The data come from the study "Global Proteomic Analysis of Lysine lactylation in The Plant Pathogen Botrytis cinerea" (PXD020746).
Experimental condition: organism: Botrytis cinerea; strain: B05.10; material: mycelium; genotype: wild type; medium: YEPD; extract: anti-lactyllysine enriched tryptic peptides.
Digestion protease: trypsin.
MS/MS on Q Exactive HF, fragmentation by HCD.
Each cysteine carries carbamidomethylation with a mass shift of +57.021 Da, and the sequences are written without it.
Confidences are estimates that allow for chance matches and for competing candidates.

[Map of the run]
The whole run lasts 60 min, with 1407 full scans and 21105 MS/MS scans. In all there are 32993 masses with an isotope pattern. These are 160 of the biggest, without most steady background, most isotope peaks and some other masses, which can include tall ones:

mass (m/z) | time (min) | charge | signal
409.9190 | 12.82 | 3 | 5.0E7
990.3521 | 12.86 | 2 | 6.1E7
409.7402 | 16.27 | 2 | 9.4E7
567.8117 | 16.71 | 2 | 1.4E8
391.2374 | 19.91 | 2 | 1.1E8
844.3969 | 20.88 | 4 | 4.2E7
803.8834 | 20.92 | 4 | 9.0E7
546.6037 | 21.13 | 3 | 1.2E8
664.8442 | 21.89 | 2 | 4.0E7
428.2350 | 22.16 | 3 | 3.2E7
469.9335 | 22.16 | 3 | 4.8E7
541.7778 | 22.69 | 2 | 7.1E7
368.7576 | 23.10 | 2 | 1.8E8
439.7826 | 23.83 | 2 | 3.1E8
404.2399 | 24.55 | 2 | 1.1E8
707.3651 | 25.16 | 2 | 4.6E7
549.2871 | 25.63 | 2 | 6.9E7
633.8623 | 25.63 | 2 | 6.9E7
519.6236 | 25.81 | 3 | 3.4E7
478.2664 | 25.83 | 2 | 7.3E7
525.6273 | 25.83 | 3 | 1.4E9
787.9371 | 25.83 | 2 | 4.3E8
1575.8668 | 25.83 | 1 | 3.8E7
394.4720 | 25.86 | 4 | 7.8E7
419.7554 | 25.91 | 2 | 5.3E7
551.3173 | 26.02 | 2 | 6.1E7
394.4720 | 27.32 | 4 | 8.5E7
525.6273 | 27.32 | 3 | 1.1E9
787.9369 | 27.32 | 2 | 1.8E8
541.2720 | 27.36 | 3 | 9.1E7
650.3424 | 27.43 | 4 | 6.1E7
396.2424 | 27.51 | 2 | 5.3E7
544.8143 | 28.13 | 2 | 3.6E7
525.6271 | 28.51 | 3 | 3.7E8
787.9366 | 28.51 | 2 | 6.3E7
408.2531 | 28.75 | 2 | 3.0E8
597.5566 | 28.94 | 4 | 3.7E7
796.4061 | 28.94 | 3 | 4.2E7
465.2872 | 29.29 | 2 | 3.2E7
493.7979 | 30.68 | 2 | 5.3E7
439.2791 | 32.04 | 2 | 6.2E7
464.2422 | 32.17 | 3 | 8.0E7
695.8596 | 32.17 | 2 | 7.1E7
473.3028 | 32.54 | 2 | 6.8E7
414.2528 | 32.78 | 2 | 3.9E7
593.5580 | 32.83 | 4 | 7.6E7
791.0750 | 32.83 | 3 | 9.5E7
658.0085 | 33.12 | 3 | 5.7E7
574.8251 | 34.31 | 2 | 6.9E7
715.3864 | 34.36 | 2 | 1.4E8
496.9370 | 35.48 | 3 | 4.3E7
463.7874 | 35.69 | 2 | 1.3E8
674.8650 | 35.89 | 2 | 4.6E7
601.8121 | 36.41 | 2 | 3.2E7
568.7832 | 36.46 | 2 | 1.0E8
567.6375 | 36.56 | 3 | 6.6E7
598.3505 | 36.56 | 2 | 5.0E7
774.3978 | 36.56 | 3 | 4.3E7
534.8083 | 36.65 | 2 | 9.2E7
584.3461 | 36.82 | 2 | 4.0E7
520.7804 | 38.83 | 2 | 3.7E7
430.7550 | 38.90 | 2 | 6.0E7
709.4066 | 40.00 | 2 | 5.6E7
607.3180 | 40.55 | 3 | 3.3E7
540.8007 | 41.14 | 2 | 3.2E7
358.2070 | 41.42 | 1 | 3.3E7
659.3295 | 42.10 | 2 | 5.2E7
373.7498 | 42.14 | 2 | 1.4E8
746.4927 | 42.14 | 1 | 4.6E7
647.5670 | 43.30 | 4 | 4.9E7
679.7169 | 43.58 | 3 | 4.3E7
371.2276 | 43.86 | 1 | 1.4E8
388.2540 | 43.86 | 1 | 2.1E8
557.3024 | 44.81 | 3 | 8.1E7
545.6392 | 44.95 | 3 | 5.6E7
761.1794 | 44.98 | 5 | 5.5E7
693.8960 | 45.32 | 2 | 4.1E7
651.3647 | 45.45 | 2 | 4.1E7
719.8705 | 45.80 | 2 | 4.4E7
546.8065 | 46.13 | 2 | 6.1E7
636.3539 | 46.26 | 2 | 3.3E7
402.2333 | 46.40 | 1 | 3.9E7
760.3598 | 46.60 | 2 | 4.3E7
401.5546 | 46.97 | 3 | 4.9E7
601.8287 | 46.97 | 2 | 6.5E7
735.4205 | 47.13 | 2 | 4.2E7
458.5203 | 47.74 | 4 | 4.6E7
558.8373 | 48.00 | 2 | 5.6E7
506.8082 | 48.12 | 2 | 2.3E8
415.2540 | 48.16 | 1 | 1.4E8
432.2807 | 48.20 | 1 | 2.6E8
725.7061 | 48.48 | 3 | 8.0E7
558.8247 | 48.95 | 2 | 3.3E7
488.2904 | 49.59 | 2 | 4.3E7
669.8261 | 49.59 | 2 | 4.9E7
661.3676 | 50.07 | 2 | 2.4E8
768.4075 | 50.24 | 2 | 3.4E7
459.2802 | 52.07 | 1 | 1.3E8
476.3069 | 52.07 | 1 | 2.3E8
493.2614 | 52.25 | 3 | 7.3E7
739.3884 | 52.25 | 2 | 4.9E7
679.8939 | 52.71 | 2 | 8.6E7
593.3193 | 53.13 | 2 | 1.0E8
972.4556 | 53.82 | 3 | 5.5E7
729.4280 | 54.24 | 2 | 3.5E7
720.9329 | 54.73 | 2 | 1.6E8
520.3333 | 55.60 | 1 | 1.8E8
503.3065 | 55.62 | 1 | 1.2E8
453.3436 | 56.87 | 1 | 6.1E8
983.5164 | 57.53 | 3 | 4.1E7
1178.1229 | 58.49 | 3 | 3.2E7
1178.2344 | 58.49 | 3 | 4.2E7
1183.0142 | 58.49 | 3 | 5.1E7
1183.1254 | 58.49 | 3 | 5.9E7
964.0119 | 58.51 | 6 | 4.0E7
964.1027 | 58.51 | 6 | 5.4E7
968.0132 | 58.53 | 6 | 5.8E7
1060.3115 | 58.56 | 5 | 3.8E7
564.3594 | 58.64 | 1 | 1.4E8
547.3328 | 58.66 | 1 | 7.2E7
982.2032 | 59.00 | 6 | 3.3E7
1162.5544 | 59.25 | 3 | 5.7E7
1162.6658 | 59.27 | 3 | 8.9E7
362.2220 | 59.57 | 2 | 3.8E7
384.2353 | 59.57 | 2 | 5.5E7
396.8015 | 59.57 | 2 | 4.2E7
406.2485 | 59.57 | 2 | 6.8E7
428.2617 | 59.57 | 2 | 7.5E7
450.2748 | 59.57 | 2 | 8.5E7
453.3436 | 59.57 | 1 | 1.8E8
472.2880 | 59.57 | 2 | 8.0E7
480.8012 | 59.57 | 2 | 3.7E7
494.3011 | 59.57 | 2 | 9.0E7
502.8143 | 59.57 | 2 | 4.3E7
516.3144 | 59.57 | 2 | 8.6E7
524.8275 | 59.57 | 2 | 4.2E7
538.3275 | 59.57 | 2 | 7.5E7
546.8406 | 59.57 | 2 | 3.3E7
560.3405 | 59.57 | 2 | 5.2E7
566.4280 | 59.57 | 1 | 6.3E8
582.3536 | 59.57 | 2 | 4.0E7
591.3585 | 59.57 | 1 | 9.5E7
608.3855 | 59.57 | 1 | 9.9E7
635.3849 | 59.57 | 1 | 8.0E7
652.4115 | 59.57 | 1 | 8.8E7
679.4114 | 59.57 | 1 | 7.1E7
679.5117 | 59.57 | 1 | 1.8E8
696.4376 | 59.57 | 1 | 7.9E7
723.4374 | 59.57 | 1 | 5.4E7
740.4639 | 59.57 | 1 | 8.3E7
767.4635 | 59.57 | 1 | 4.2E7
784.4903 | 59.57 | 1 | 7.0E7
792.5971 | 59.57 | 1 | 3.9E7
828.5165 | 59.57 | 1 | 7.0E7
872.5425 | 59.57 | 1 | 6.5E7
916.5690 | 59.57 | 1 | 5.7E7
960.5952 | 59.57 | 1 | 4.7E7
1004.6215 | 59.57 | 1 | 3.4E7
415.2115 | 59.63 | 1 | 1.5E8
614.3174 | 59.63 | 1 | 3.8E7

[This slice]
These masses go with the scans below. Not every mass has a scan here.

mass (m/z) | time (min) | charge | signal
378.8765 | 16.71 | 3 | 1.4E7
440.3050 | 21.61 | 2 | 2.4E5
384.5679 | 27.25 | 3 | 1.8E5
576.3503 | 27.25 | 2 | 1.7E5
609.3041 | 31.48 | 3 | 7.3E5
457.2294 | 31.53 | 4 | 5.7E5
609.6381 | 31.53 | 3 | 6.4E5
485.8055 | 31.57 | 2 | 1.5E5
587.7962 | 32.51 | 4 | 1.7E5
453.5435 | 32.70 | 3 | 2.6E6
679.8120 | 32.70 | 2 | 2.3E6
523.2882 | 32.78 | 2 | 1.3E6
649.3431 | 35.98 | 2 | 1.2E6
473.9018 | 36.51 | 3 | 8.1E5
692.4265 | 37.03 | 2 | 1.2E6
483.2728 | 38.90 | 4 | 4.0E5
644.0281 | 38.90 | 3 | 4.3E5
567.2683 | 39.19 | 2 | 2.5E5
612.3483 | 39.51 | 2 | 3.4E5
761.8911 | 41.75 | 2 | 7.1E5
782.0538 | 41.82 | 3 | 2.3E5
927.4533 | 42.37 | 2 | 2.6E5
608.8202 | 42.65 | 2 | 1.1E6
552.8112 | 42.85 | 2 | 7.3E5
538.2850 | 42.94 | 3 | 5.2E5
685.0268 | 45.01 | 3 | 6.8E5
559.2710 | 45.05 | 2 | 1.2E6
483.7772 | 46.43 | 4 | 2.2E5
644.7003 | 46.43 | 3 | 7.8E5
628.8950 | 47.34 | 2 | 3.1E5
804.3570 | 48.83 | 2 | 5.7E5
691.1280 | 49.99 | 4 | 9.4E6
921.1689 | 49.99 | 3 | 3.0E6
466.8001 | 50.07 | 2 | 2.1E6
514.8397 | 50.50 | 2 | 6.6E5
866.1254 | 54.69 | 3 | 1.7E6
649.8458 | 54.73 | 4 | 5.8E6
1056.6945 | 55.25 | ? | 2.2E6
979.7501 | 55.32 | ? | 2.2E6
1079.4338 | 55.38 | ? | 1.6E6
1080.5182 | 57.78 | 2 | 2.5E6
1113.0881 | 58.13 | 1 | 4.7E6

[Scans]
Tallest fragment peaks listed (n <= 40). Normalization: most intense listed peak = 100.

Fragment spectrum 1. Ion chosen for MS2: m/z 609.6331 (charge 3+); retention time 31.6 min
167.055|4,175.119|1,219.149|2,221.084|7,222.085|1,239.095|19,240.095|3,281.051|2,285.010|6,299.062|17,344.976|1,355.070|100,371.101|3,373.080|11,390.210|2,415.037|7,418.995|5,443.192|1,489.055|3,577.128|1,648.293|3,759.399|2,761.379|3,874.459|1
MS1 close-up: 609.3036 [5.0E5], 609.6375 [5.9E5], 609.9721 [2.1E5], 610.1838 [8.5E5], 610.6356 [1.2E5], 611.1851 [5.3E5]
Proposed peptides: {"VFWHSSAHILGEASER at M+1": 0.80, "AHREHTVRASASSMMR": 0.05, "other": 0.15}
Assigned peaks, assuming the first:
175.12,y1
219.15,a2
648.29,y6
761.38,y7
874.46,y8

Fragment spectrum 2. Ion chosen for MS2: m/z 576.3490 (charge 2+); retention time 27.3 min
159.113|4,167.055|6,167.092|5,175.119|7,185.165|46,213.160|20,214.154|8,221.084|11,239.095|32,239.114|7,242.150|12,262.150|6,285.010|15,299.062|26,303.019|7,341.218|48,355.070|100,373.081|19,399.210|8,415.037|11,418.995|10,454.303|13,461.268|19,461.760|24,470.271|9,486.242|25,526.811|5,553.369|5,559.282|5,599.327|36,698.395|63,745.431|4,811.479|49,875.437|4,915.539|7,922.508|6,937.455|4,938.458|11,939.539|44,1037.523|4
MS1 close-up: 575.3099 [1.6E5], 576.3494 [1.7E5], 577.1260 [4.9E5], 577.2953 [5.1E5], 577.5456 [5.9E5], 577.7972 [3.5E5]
Proposed peptides: {"VIQIVLSHSR": 0.99}
Assigned peaks:
175.12,y1
185.17,a2
213.16,b2
214.15,internal IQ-CO
242.15,internal IQ
262.15,y2
341.22,b3
399.21,y3
454.30,b4
461.27,y8-H2O++
461.76,y8-NH3++
470.27,y8++
486.24,y4
526.81,y9++
553.37,b5
599.33,y5
698.40,y6
811.48,y7
922.51,y8-NH3
939.54,y8

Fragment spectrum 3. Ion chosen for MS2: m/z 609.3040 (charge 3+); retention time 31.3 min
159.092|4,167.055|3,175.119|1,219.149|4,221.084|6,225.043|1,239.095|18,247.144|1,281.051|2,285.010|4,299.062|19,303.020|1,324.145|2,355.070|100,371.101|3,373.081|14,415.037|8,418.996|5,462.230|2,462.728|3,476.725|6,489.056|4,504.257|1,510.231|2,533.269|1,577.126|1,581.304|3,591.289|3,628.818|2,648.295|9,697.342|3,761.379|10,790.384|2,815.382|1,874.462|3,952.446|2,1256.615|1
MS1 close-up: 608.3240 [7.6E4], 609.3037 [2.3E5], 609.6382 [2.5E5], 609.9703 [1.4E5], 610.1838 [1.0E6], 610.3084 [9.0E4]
Proposed peptides: {"VFWHSSAHILGEASER": 0.99}
Assigned peaks:
159.09,imm W
175.12,y1
219.15,a2
247.14,b2
462.23,y4
476.73,b8++
533.27,b9++
628.82,y12++
648.30,y6
697.34,y13++
761.38,y7
790.38,y14++
815.38,b7
874.46,y8
952.45,b8
1256.62,y12

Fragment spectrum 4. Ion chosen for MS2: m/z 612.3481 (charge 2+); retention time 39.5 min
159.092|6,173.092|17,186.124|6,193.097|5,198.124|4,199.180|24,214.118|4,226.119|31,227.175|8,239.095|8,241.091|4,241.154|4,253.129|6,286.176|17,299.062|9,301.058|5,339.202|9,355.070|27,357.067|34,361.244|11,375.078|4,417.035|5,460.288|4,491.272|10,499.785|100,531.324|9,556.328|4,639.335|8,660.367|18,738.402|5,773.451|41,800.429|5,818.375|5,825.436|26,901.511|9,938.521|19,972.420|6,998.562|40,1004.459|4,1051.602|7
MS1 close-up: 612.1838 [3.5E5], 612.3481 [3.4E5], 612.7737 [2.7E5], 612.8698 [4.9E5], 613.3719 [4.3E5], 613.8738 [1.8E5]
Proposed peptides: {"TAIISVYDK(hib)K": 0.75, "TAIISVYDKK(hib)": 0.15}
Assigned peaks, assuming the first:
173.09,b2
286.18,b3
361.24,y2
639.34,y4
738.40,y5
825.44,y6
938.52,y7
1051.60,y8

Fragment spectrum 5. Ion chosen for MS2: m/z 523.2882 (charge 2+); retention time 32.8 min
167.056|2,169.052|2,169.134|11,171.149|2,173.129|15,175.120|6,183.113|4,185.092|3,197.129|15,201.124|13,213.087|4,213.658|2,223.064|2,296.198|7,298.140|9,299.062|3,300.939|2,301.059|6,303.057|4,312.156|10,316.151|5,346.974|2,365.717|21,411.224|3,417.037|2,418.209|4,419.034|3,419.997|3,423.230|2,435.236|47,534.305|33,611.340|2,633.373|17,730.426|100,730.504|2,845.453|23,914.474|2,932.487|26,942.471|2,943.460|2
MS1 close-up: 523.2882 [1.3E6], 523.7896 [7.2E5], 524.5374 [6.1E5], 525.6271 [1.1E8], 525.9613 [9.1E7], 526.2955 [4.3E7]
Proposed peptides: {"ISDPVVPYR": 0.99}
Assigned peaks:
169.13,internal PV-CO
173.13,a2
175.12,y1
183.11,b2-H2O
185.09,internal DP-CO
197.13,internal PV
201.12,b2
213.09,internal DP
296.20,internal PVV
298.14,b3-H2O
312.16,internal DPV
316.15,b3
365.72,y6++
411.22,internal DPVV
418.21,y3-NH3
423.23,y7++
435.24,y3
534.31,y4
611.34,b6
633.37,y5
730.43,y6
845.45,y7
914.47,y8-H2O
932.49,y8

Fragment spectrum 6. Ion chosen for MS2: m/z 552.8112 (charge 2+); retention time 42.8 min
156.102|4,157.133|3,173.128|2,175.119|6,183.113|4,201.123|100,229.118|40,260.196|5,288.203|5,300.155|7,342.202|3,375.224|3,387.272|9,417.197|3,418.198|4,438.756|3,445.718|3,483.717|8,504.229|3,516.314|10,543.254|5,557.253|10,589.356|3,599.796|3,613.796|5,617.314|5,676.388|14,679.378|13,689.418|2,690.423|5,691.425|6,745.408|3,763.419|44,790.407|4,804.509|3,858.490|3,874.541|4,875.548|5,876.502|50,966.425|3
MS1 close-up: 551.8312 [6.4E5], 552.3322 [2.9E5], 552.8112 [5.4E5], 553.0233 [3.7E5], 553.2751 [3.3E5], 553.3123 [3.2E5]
Proposed peptides: {"DILSSK(hib)DLK": 0.90}
Assigned peaks:
201.12,a2
229.12,b2
260.20,y2
342.20,b3
375.22,y3
417.20,internal SK(hib)D
438.76,y7++
504.23,internal SSK(hib)D
589.36,y4
676.39,y5
745.41,y6-H2O
763.42,y6
858.49,y7-H2O
876.50,y7

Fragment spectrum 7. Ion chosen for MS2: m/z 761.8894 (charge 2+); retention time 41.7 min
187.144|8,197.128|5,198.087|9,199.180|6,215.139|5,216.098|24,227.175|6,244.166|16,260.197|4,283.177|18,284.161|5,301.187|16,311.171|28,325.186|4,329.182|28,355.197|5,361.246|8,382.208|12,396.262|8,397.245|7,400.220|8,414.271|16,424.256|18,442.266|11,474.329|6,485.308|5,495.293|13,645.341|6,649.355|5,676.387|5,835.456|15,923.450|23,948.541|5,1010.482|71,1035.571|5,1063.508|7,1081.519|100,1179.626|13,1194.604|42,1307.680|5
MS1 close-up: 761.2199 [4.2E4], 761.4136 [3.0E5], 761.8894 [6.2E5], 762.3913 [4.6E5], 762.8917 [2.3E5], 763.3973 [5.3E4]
Proposed peptides: {"GGTLLASCSSDLTIK": 0.99}
Assigned peaks:
198.09,b3-H2O
199.18,internal LL-CO
216.10,b3
227.18,internal LL
260.20,y2
301.19,a4
311.17,b4-H2O
329.18,b4
361.25,y3
414.27,a5
424.26,b5-H2O
442.27,b5
474.33,y4
495.29,b6-H2O
645.34,y12-H2O++
676.39,y6
923.45,y8
1010.48,y9
1063.51,y10-H2O
1081.52,y10
1194.60,y11
1307.68,y12
Probably mixed in: LTQGSSISVYELPK (2+, m/z 761.41): b2 215.14, y2 244.17, b4 400.22, y5 649.36, y7 835.46, y8 948.54, y9 1035.57, y11 1179.63

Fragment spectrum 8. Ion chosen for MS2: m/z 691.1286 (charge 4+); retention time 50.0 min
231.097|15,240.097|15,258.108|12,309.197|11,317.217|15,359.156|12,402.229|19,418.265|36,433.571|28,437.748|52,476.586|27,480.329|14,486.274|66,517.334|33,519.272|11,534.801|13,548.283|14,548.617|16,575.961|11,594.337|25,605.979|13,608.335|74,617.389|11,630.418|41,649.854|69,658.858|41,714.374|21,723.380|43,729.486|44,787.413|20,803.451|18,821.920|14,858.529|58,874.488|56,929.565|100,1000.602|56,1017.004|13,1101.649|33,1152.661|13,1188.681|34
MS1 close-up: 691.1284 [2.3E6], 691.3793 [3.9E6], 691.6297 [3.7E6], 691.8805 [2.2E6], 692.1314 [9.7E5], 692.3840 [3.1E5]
Proposed peptides: {"RLPIHADAPPFTEQSTAAEVLVTGIK": 0.99}
Assigned peaks:
231.10,internal TE
240.10,internal EQ-H2O
258.11,internal EQ
309.20,b5++
317.22,y3
359.16,internal TEQ
402.23,b7++
418.27,y4
437.75,b8++
480.33,b4
486.27,b9++
517.33,y5
534.80,b10++
608.34,b11++
617.39,b5
630.42,y6
649.85,b12-H2O++
658.86,b12++
714.37,b13-H2O++
723.38,b13++
729.49,y7
787.41,b14++
803.45,b7
821.92,b15-H2O++
858.53,y8
874.49,b8
929.57,y9
1000.60,y10
1017.00,b19++
1101.65,y11
1188.68,y12

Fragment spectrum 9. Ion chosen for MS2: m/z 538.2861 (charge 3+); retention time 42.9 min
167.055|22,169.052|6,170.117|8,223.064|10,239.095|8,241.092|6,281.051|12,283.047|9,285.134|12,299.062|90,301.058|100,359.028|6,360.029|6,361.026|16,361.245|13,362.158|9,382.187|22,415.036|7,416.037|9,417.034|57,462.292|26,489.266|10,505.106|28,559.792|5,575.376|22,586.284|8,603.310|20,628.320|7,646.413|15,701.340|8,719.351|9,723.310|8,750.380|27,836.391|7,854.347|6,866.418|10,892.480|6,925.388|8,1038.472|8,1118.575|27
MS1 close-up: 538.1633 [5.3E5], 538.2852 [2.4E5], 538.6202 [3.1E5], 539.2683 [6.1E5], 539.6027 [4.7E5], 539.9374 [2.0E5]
Proposed peptides: {"LPFHPEDMALTK(hib)K": 0.85, "other": 0.15}
Assigned peaks:
361.25,y2
382.19,internal PFH
462.29,y3
559.79,y9++
575.38,y4
628.32,y10++
646.41,y5
723.31,internal PFHPED
750.38,y12++
836.39,b7
892.48,y7
1038.47,b9
1118.58,y9

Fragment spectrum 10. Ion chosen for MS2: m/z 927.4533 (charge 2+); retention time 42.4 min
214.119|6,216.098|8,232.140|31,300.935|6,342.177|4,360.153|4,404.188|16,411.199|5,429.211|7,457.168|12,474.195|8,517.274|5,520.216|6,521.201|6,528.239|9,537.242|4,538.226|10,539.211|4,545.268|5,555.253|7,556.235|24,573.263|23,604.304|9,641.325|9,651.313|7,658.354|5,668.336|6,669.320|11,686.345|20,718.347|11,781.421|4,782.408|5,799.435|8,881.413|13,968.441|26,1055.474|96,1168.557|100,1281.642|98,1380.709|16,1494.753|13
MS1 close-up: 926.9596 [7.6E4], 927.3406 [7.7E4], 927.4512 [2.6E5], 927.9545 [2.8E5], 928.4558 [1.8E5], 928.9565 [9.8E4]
Proposed peptides: {"GSSQNVIISSYNSLGDGR": 0.99}
Assigned peaks:
214.12,internal NV
216.10,internal SQ
232.14,y2
342.18,internal QNV
360.15,b4
404.19,y4
429.21,internal SQNV
457.17,b5-NH3
474.20,b5
517.27,y5
528.24,y10++
545.27,a6
555.25,b6-H2O
556.24,b6-NH3
573.26,b6
604.30,y6
641.33,y12++
658.35,a7
668.34,b7-H2O
669.32,b7-NH3
686.35,b7
718.35,y7
781.42,b8-H2O
782.41,b8-NH3
799.44,b8
881.41,y8
968.44,y9
1055.47,y10
1168.56,y11
1281.64,y12
1380.71,y13
1494.75,y14

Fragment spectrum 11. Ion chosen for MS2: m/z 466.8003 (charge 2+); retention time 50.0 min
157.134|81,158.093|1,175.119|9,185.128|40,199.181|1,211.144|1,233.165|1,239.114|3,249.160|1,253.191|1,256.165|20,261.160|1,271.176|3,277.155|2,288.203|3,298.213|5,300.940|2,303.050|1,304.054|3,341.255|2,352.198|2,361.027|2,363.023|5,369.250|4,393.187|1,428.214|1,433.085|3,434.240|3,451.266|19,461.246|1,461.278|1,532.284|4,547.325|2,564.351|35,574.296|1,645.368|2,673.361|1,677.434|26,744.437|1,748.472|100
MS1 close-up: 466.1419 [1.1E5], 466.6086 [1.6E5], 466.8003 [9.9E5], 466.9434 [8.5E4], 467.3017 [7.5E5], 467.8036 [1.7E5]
Proposed peptides: {"AIALLYLR": 0.99}
Assigned peaks:
157.13,a2
158.09,y1-NH3
175.12,y1
185.13,b2
249.16,internal LY-CO
256.17,b3
271.18,y2-NH3
277.16,internal LY
288.20,y2
298.21,internal IAL
341.26,a4
369.25,b4
434.24,y3-NH3
451.27,y3
461.28,internal ALLY
547.33,y4-NH3
564.35,y4
677.43,y5
748.47,y6

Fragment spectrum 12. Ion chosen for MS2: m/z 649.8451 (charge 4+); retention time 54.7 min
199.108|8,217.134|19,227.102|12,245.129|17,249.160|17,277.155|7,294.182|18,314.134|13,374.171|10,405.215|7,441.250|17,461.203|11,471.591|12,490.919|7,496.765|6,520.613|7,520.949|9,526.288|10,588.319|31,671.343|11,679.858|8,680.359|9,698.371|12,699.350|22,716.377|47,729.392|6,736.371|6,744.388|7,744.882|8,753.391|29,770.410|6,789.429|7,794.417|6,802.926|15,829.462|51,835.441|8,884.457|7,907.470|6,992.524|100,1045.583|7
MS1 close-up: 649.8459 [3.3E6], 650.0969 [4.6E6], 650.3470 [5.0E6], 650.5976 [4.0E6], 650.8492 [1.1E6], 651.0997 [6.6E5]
Proposed peptides: {"FPESPLVHKPTTNGVYLQFFFK": 0.99}
Assigned peaks:
199.11,internal PT
217.13,a2
227.10,internal PE
245.13,b2
277.16,y2-NH3
294.18,y2
314.13,internal PES
374.17,b3
405.22,internal YLQ
441.25,y3
461.20,b4
496.77,y7++
588.32,y4
671.34,b6
699.35,y5-NH3
716.38,y5
744.39,b14-H2O++
744.88,b14-NH3++
753.39,b14++
770.41,b7
794.42,b15-NH3++
802.93,b15++
829.46,y6
884.46,b16++
907.47,b8
992.52,y7

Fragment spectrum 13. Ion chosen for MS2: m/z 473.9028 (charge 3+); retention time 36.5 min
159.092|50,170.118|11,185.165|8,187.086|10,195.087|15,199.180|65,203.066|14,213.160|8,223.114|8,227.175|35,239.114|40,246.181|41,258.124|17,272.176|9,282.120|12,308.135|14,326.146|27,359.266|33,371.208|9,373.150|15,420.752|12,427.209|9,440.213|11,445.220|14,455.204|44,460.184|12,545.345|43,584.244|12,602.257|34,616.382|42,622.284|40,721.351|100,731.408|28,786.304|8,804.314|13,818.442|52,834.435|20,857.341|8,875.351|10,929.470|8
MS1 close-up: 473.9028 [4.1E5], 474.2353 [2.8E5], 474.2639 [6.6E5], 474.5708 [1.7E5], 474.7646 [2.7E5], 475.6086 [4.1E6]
Proposed peptides: {"HTSFESDAWIVK": 0.99}
Assigned peaks:
159.09,imm W
185.17,internal IV-CO
203.07,internal SD
213.16,internal IV
239.11,b2
246.18,y2
258.12,internal AW
308.14,b3-H2O
326.15,b3
359.27,y3
371.21,internal AWI
373.15,internal DAW
455.20,b4-H2O
460.18,internal SDAW
545.35,y4
584.24,b5-H2O
602.26,b5
616.38,y5
731.41,y6
786.30,b7-H2O
804.31,b7
818.44,y7
857.34,b8-H2O
875.35,b8
929.47,y8-H2O

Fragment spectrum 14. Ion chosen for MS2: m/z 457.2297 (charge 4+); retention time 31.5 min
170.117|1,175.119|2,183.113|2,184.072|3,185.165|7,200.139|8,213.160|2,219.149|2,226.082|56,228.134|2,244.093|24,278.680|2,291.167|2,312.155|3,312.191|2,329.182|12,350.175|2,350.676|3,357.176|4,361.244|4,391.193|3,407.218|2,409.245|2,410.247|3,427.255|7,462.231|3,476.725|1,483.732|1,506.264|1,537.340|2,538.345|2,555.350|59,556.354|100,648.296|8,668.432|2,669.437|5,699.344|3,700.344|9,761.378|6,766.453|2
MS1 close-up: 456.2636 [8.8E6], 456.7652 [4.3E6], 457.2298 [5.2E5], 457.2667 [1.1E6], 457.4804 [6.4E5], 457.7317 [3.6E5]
The same neutral mass as scan 3, at another charge and at about the same time. Shared peaks include scan 3's b8++, y1, y4, y6 and y7.
Proposed peptides: {"VFWHSSAHILGEASER": 0.90}
Assigned peaks:
175.12,y1
219.15,a2
391.19,y3
462.23,y4
476.73,b8++
506.26,y9++
648.30,y6
761.38,y7

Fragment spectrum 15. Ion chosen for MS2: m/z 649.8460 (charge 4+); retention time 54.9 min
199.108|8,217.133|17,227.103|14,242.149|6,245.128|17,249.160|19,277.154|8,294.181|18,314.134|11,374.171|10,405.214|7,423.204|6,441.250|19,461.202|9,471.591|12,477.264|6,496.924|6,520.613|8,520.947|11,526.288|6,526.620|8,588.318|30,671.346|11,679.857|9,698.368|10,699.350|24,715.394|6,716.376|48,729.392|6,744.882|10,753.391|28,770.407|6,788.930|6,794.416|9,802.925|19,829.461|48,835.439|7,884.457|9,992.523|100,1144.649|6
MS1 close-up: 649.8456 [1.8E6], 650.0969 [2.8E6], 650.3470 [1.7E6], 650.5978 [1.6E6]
Same precursor as scan 12 and at about the same time. Recurring here: that scan's b15++, b16++, y2, y3, y4, y5, y6 and y7.
Proposed peptides: {"FPESPLVHKPTTNGVYLQFFFK": 0.99}
Assigned peaks:
199.11,internal PT
217.13,a2
227.10,internal PE
242.15,internal LQ
245.13,b2
277.15,y2-NH3
294.18,y2
314.13,internal PES
374.17,b3
405.21,internal YLQ
423.20,internal QFF
441.25,y3
461.20,b4
588.32,y4
671.35,b6
699.35,y5-NH3
716.38,y5
744.88,b14-NH3++
753.39,b14++
770.41,b7
794.42,b15-NH3++
802.93,b15++
829.46,y6
884.46,b16++
992.52,y7

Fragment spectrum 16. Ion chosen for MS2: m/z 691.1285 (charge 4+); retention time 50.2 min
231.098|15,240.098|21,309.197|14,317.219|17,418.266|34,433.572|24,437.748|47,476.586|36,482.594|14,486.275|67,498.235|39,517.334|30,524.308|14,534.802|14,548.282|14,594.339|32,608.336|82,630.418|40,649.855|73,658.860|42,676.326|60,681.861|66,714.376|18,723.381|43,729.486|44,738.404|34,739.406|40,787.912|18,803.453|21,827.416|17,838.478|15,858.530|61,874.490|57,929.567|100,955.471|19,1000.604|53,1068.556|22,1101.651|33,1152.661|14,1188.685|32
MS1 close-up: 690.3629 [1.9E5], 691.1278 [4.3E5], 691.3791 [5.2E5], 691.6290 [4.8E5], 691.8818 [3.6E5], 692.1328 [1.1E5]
Same precursor as scan 8 and at about the same time. Recurring here: that scan's y5, y6, y7, y8, y9, y10, y11 and y12.
Proposed peptides: {"RLPIHADAPPFTEQSTAAEVLVTGIK": 0.99}
Assigned peaks:
231.10,internal TE
309.20,b5++
317.22,y3
418.27,y4
437.75,b8++
482.59,b13+++
486.28,b9++
517.33,y5
534.80,b10++
608.34,b11++
630.42,y6
649.86,b12-H2O++
658.86,b12++
714.38,b13-H2O++
723.38,b13++
729.49,y7
803.45,b7
858.53,y8
874.49,b8
929.57,y9
1000.60,y10
1101.65,y11
1188.69,y12

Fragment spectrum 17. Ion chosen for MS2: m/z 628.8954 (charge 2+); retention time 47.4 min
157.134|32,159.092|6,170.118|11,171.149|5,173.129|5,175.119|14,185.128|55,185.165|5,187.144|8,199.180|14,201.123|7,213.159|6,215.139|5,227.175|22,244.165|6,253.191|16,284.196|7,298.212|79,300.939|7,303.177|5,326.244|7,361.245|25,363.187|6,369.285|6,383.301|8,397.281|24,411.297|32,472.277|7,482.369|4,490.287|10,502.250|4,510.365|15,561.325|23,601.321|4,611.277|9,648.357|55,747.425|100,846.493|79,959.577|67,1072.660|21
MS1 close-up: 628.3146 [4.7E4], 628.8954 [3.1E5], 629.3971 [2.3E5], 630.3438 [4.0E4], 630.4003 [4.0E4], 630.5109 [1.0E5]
Proposed peptides: {"ALILVVSAEK(hib)K": 0.60, "ALILVVSAEKK(hib)": 0.25}
Assigned peaks, assuming the first:
157.13,a2
185.13,b2
185.17,internal LV-CO
199.18,internal LI-CO
213.16,internal LV
227.18,internal LI
298.21,b3
326.24,internal ILV
361.25,y2
383.30,a4
411.30,b4
472.28,y3-H2O
482.37,a5
490.29,y3
502.25,internal SAEK(hib)
510.37,b5
561.33,y4
648.36,y5
747.43,y6
846.49,y7
959.58,y8
1072.66,y9

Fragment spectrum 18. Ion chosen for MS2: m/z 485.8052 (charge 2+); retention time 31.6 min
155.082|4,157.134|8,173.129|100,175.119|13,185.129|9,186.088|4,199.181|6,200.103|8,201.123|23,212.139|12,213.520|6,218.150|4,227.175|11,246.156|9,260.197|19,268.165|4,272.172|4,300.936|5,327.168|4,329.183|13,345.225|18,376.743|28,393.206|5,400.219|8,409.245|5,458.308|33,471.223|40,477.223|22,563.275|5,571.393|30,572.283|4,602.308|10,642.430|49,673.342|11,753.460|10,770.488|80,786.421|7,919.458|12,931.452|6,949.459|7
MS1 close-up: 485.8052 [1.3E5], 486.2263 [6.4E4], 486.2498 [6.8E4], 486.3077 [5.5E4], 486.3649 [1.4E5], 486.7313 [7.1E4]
Proposed peptides: {"TVQAIIVAR": 0.99}
Assigned peaks:
157.13,internal AI-CO
173.13,a2
175.12,y1
185.13,internal AI
199.18,internal II-CO
200.10,internal QA
201.12,b2
227.18,internal II
246.16,y2
329.18,b3
345.23,y3
400.22,b4
458.31,y4
571.39,y5
642.43,y6
753.46,y7-NH3
770.49,y7

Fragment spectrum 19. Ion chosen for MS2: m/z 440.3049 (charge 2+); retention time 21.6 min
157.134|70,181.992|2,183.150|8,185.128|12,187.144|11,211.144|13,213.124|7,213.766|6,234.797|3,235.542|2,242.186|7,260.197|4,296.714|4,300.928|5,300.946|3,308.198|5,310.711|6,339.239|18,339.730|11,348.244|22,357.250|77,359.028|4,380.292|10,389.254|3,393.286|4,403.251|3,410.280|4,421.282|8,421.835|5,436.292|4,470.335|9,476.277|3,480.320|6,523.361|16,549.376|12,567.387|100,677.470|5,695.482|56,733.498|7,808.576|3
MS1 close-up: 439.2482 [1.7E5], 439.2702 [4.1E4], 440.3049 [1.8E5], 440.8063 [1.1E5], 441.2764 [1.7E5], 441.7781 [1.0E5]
Proposed peptides: {"AIKPLPLK": 0.99}
Assigned peaks:
157.13,a2
183.15,internal PL-CO
185.13,b2
211.14,internal PL
242.19,y2-H2O
260.20,y2
308.20,internal PLP
310.71,b6++
339.24,y3-H2O
339.73,y6-NH3++
348.24,y6++
357.25,y3
410.28,b4
421.28,internal PLPL
436.29,internal KPLP
470.34,y4
523.36,b5
567.39,y5
695.48,y6
733.50,b7

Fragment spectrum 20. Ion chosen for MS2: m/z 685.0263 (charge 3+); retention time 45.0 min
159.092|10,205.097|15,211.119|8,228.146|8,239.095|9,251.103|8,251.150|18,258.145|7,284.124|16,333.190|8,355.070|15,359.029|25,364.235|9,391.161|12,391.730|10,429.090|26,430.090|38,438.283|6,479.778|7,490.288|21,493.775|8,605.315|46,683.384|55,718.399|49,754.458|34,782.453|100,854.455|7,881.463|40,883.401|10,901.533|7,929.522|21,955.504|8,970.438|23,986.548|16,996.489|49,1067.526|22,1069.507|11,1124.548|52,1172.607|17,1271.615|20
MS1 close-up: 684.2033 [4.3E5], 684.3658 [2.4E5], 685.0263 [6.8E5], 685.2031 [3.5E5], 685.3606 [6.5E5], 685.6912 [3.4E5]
Proposed peptides: {"ARPITSGVFGADYLDK(hib)EK": 0.90}
Assigned peaks:
205.10,internal FG
211.12,b2-NH3
228.15,b2
258.15,y2-H2O
333.19,b7-H2O++
391.16,internal FGAD
391.73,b8++
438.28,b4
490.29,y3
493.78,b10++
605.32,y4
683.38,b7
718.40,y5
754.46,a8
782.45,b8
881.46,y6
929.52,b9
986.55,b10
996.49,y7
1067.53,y8
1124.55,y9
1172.61,b12
1271.62,y10

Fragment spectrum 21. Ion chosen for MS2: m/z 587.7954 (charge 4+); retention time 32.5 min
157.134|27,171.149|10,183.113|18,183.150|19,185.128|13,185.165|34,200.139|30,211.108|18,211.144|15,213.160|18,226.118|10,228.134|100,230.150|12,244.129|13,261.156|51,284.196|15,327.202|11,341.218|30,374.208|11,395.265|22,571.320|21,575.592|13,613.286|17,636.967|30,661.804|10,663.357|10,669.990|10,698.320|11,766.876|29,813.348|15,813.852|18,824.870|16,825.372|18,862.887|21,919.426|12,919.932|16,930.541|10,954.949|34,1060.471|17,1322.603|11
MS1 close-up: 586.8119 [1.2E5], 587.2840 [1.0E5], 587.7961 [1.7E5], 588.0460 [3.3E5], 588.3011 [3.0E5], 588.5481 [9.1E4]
Proposed peptides: {"INLVAIVNTHHHWDHAGGN(deam)NK": 0.85, "other": 0.15}
Assigned peaks:
157.13,internal AI-CO
185.13,internal AI
185.17,internal LV-CO
200.14,a2
211.11,b2-NH3
213.16,internal LV
228.13,b2
244.13,y2-NH3
261.16,y2
284.20,internal LVA
327.20,internal NLV
341.22,b3
575.59,y15+++
613.29,y16+++
636.97,y17+++
669.99,y18+++
698.32,y7
813.35,y8
862.89,y15++
919.43,y16++
919.93,y16++ isotope
954.95,y17++

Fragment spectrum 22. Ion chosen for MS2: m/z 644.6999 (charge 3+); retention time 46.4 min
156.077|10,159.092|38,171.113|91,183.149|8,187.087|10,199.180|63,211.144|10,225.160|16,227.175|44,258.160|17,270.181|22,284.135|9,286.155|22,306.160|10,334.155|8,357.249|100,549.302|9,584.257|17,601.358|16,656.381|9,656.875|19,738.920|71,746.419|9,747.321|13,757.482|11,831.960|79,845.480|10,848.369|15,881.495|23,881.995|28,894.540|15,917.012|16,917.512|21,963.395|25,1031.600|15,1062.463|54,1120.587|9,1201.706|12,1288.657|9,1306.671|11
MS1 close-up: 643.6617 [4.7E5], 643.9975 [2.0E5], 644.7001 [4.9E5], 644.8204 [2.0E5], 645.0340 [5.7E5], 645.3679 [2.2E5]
Proposed peptides: {"VAVWFQGIHHSISIPLK": 0.99}
Assigned peaks:
159.09,imm W
171.11,b2
183.15,internal IP-CO
211.14,internal IP
258.16,internal VW-CO
270.18,b3
286.16,internal VW
306.16,internal WF-CO
334.16,internal WF
357.25,y3
601.36,y11++
656.38,y12-H2O++
656.88,y12-NH3++
738.92,y13++
757.48,y7
831.96,y14++
881.50,y15++
882.00,y15++ isotope
894.54,y8
917.01,y16++
917.51,y16++ isotope
1031.60,y9
1201.71,y11

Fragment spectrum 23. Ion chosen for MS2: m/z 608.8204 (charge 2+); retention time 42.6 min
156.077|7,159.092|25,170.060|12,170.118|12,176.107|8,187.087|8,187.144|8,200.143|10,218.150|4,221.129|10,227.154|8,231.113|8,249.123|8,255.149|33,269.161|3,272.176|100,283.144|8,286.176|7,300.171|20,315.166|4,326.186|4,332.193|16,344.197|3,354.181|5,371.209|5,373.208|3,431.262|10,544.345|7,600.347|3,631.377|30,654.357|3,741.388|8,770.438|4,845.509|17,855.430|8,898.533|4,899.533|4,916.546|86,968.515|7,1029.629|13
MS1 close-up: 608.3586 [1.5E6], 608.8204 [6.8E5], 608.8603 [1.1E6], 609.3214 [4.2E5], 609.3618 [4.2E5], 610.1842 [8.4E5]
Proposed peptides: {"FTLNSNSALLH": 0.90}
Assigned peaks:
156.08,y1
221.13,a2
231.11,b2-H2O
249.12,b2
269.16,y2
344.20,b3-H2O
654.36,y6
741.39,y7
855.43,y8
968.52,y9

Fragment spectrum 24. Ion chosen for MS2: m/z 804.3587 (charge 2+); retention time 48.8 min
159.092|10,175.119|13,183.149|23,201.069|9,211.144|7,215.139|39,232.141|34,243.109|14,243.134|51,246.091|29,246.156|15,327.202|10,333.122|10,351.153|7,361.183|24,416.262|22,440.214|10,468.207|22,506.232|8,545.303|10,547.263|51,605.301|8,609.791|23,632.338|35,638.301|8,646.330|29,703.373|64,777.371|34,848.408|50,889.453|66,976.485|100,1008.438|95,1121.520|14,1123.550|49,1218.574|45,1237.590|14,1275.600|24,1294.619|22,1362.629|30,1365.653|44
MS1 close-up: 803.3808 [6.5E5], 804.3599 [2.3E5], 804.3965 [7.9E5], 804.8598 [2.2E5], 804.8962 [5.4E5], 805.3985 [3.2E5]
Proposed peptides: {"MNSGPICAMVWEGR": 0.99}
Assigned peaks:
159.09,imm W
175.12,y1
183.15,internal PI-CO
211.14,internal PI
232.14,y2
246.09,b2
333.12,b3
361.18,y3
547.26,y4
609.79,y10++
638.30,y11++
646.33,y5
777.37,y6
848.41,y7
1008.44,y8
1121.52,y9
1218.57,y10
1275.60,y11
1362.63,y12

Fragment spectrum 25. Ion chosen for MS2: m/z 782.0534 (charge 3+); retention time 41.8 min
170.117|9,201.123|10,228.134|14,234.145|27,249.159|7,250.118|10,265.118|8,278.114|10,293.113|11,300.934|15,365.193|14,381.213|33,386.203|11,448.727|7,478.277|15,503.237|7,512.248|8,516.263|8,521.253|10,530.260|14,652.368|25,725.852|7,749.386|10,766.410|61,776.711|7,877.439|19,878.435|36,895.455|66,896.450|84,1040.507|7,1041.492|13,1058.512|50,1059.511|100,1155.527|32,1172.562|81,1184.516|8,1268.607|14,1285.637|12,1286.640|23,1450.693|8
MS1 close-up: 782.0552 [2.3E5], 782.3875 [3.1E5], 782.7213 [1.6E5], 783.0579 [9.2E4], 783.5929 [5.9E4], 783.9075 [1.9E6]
Proposed peptides: {"LNHLSTTEYLNYENGK(hib)FSK": 0.90}
Assigned peaks:
201.12,internal LS
228.13,b2
234.15,y2
250.12,internal NY-CO
265.12,internal EY-CO
278.11,internal NY
293.11,internal EY
365.19,b3
381.21,y3
386.20,internal NGK(hib)
448.73,b8++
478.28,b4
521.25,b9-H2O++
530.26,b9++
652.37,y5
766.41,y6
877.44,y7-H2O
878.44,b8-H2O
895.46,y7
896.45,b8
1040.51,y8-H2O
1041.49,b9-H2O
1058.51,y8
1059.51,b9
1155.53,y9-NH3
1172.56,y9
1285.64,y10
1286.64,b11

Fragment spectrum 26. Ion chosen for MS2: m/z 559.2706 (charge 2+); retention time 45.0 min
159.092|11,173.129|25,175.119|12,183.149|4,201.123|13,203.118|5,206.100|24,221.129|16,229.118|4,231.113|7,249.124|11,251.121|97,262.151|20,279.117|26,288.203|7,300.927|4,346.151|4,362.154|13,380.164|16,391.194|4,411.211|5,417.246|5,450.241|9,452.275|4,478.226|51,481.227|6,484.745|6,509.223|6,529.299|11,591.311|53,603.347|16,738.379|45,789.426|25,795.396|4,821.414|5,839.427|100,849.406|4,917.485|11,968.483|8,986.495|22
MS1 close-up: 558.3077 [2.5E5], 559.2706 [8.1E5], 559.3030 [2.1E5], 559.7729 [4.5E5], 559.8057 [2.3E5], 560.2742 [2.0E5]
Proposed peptides: {"MFTFISESR": 0.99}
Assigned peaks:
173.13,internal IS-CO
175.12,y1
201.12,internal IS
221.13,internal FT-CO
231.11,internal FT-H2O
249.12,internal FT
251.12,a2
262.15,y2
279.12,b2
362.15,b3-H2O
380.16,b3
391.19,y3
411.21,y7-H2O++
478.23,y4
484.75,y8-H2O++
509.22,b4-H2O
591.31,y5
738.38,y6
821.41,y7-H2O
839.43,y7
968.48,y8-H2O
986.50,y8

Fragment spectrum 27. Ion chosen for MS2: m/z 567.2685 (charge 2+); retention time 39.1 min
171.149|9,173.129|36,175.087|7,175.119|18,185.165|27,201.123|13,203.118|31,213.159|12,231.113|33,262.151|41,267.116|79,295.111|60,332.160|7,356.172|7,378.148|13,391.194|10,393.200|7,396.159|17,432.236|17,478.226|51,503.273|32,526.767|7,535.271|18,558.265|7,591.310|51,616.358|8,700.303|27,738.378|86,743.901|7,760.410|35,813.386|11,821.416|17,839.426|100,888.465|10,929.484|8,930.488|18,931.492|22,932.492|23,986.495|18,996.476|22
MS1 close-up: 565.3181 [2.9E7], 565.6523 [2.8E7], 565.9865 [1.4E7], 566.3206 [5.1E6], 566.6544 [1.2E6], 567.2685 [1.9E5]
Relative to scan 26, the neutral mass is about 16.00 Da heavier. Recurring here: scan 26's y1, y2, y3, y4, y5, y6, y7 and y8. Moved by the same mass: scan 26's b2 to 295.11, b3 to 396.16.
Proposed peptides: {"M(ox)FTFISESR": 0.99}
Assigned peaks:
173.13,internal IS-CO
175.12,y1
201.12,internal IS
231.11,b2-CH4SO
262.15,y2
267.12,a2
295.11,b2
332.16,b3-CH4SO
378.15,b3-H2O
391.19,y3
396.16,b3
478.23,y4
535.27,parent-CH4SO++
558.27,parent-H2O++
591.31,y5
738.38,y6
821.42,y7-H2O
839.43,y7
986.50,y8
Probably mixed in: AFHTQDIQGSIAWAR (3+, m/z 567.62): b3 356.17, y3 432.24, y4 503.27, y5 616.36, b6 700.30, y7 760.41, b7 813.39, y8 888.47

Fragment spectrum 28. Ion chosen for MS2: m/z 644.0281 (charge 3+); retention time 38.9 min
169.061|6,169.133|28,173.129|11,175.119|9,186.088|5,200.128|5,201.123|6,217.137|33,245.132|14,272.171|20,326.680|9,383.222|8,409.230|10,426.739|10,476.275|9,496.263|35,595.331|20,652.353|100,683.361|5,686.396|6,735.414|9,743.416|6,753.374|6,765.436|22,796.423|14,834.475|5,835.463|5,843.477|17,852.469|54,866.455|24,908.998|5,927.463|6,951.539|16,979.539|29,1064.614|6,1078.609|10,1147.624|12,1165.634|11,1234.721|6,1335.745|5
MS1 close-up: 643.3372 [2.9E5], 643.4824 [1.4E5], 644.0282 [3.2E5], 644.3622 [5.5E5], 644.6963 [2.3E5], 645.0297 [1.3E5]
Proposed peptides: {"LMTVNHGLLVSLGVSHPR": 0.99}
Assigned peaks:
173.13,internal TV-CO
175.12,y1
201.12,internal TV
217.14,a2
245.13,b2
272.17,y2
326.68,y6++
383.22,y7++
409.23,y3
426.74,y8++
476.28,y9++
496.26,y4
595.33,y5
652.35,y6
686.40,y13++
743.42,y14++
753.37,b7
765.44,y7
834.48,y16-H2O++
843.48,y16++
852.47,y8
866.46,b8
909.00,y17++
951.54,y9
979.54,b9
1064.61,y10
1078.61,b10
1147.62,b11-H2O
1165.63,b11
1234.72,y12
1335.75,b13

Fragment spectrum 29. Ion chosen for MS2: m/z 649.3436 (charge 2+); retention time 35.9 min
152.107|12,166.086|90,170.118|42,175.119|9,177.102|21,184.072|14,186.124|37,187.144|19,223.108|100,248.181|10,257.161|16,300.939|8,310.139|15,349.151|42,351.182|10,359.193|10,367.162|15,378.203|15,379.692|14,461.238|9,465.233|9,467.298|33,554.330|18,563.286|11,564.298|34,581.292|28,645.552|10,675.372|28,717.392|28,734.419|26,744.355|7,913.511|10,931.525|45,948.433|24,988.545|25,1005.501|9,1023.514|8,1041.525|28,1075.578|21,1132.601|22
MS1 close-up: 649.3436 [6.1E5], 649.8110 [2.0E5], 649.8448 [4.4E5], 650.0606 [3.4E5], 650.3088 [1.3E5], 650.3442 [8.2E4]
Proposed peptides: {"AGKPLSYK(hib)GSGF": 0.90}
Assigned peaks:
166.09,y1
186.12,internal GK
223.11,y2
257.16,b3
310.14,y3
349.15,y4-H2O
359.19,internal K(hib)GS
367.16,y4
378.20,internal YK(hib)
461.24,internal PLSY
465.23,internal SYK(hib)
467.30,b5
554.33,b6
563.29,y5-H2O
581.29,y5
675.37,internal PLSYK(hib)
717.39,b7
744.36,y6
913.51,b8-H2O
931.53,b8
988.55,b9
1023.51,y9-H2O
1041.53,y9
1075.58,b10
1132.60,b11

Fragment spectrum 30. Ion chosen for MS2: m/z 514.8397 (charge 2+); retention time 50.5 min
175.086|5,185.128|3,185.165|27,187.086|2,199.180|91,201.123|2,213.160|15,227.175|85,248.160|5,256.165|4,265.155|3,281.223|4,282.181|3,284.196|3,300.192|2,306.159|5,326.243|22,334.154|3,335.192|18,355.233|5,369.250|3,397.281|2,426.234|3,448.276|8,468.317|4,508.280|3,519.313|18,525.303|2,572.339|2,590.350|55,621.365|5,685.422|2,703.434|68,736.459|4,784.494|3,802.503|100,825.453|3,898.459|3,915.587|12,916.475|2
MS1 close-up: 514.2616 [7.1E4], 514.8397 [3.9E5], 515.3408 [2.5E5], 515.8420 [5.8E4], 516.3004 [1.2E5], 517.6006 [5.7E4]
Proposed peptides: {"LLVLAALSTK": 0.99}
Assigned peaks:
185.13,internal LA
185.17,internal LV-CO
199.18,a2
201.12,internal LS
213.16,internal LV
227.18,b2
248.16,y2
256.17,internal LAA
284.20,internal VLA
326.24,b3
335.19,y3
355.23,internal VLAA
369.25,internal LAAL
397.28,internal LVLA
448.28,y4
519.31,y5
572.34,y6-H2O
590.35,y6
685.42,y7-H2O
703.43,y7
784.49,y8-H2O
802.50,y8
915.59,y9

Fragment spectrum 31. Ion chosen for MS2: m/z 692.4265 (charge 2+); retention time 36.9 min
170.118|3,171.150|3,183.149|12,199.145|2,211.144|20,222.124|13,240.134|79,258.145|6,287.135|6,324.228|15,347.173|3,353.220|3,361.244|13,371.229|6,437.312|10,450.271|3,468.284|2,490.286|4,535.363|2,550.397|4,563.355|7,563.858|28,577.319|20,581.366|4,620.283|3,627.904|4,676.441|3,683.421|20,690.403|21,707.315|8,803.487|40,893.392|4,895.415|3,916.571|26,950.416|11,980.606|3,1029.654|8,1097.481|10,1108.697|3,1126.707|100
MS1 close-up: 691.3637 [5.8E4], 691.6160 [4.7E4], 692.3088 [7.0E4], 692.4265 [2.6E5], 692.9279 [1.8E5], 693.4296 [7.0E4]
Proposed peptides: {"EKPLILLSEK(hib)K": 0.55, "EKPLLLLSEK(hib)K": 0.20, "EKPLILLSEKK(hib)": 0.10}
Assigned peaks, assuming the first:
183.15,internal PL-CO
211.14,internal PL
240.13,b2-H2O
258.15,b2
324.23,internal PLI
361.24,y2
437.31,internal PLIL
450.27,b4-H2O
468.28,b4
490.29,y3
550.40,internal PLILL
563.36,b5-H2O
563.86,y9++
577.32,y4
581.37,b5
627.90,y10++
676.44,b6-H2O
683.42,parent-H2O++
690.40,y5
803.49,y6
916.57,y7
1029.65,y8
1108.70,y9-H2O
1126.71,y9

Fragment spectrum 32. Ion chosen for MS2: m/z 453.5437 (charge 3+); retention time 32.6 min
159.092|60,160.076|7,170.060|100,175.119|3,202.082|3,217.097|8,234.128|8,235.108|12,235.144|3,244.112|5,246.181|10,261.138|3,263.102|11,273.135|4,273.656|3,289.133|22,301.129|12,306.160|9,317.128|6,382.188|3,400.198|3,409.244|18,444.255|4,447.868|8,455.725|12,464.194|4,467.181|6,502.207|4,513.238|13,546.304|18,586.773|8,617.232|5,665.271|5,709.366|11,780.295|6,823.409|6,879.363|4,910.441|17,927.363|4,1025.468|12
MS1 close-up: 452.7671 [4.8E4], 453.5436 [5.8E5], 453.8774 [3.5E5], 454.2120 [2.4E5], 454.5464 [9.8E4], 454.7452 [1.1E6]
Proposed peptides: {"WFDSNYHYVK": 0.99}
Assigned peaks:
159.09,imm W
202.08,internal SN
235.11,internal FD-CO
246.18,y2
263.10,internal FD
273.14,internal YH-CO
273.66,y4++
301.13,internal YH
306.16,a2
400.20,internal HYV
409.24,y3
447.87,parent-NH3+++
455.73,y7++
464.19,internal YHY
467.18,b7-NH3++
502.21,internal SNYH
513.24,y8++
546.30,y4
586.77,y9++
709.37,y5
823.41,y6
910.44,y7
1025.47,y8

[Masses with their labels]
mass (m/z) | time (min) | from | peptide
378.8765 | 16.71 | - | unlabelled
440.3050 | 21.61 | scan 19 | AIKPLPLK
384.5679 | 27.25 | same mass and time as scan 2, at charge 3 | VIQIVLSHSR
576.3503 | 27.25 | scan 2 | VIQIVLSHSR
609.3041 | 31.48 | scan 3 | VFWHSSAHILGEASER
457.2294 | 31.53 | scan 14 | VFWHSSAHILGEASER
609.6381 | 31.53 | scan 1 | VFWHSSAHILGEASER at M+1 (uncertain)
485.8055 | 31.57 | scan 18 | TVQAIIVAR
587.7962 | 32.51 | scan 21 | INLVAIVNTHHHWDHAGGN(deam)NK
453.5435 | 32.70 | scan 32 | WFDSNYHYVK
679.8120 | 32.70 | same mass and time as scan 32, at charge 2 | WFDSNYHYVK
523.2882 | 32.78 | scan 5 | ISDPVVPYR
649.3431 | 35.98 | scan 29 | AGKPLSYK(hib)GSGF
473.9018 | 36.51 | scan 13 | HTSFESDAWIVK
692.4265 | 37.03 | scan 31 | EKPLILLSEK(hib)K (site uncertain)
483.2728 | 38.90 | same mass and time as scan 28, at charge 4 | LMTVNHGLLVSLGVSHPR
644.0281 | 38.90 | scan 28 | LMTVNHGLLVSLGVSHPR
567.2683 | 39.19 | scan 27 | M(ox)FTFISESR
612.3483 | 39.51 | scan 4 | TAIISVYDK(hib)K (site uncertain)
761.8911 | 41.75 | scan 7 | GGTLLASCSSDLTIK
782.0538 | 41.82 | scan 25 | LNHLSTTEYLNYENGK(hib)FSK
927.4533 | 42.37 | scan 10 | GSSQNVIISSYNSLGDGR
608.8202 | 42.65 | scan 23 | FTLNSNSALLH
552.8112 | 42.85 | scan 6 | DILSSK(hib)DLK
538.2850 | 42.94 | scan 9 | LPFHPEDMALTK(hib)K
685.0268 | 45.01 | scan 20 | ARPITSGVFGADYLDK(hib)EK
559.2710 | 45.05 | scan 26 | MFTFISESR
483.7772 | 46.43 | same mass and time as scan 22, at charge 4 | VAVWFQGIHHSISIPLK
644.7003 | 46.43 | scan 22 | VAVWFQGIHHSISIPLK
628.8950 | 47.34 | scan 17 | ALILVVSAEK(hib)K (site uncertain)
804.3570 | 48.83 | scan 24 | MNSGPICAMVWEGR
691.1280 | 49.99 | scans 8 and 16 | RLPIHADAPPFTEQSTAAEVLVTGIK
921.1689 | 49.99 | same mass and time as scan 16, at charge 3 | RLPIHADAPPFTEQSTAAEVLVTGIK
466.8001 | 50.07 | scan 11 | AIALLYLR
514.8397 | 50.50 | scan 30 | LLVLAALSTK
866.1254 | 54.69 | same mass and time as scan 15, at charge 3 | FPESPLVHKPTTNGVYLQFFFK
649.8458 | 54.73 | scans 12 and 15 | FPESPLVHKPTTNGVYLQFFFK
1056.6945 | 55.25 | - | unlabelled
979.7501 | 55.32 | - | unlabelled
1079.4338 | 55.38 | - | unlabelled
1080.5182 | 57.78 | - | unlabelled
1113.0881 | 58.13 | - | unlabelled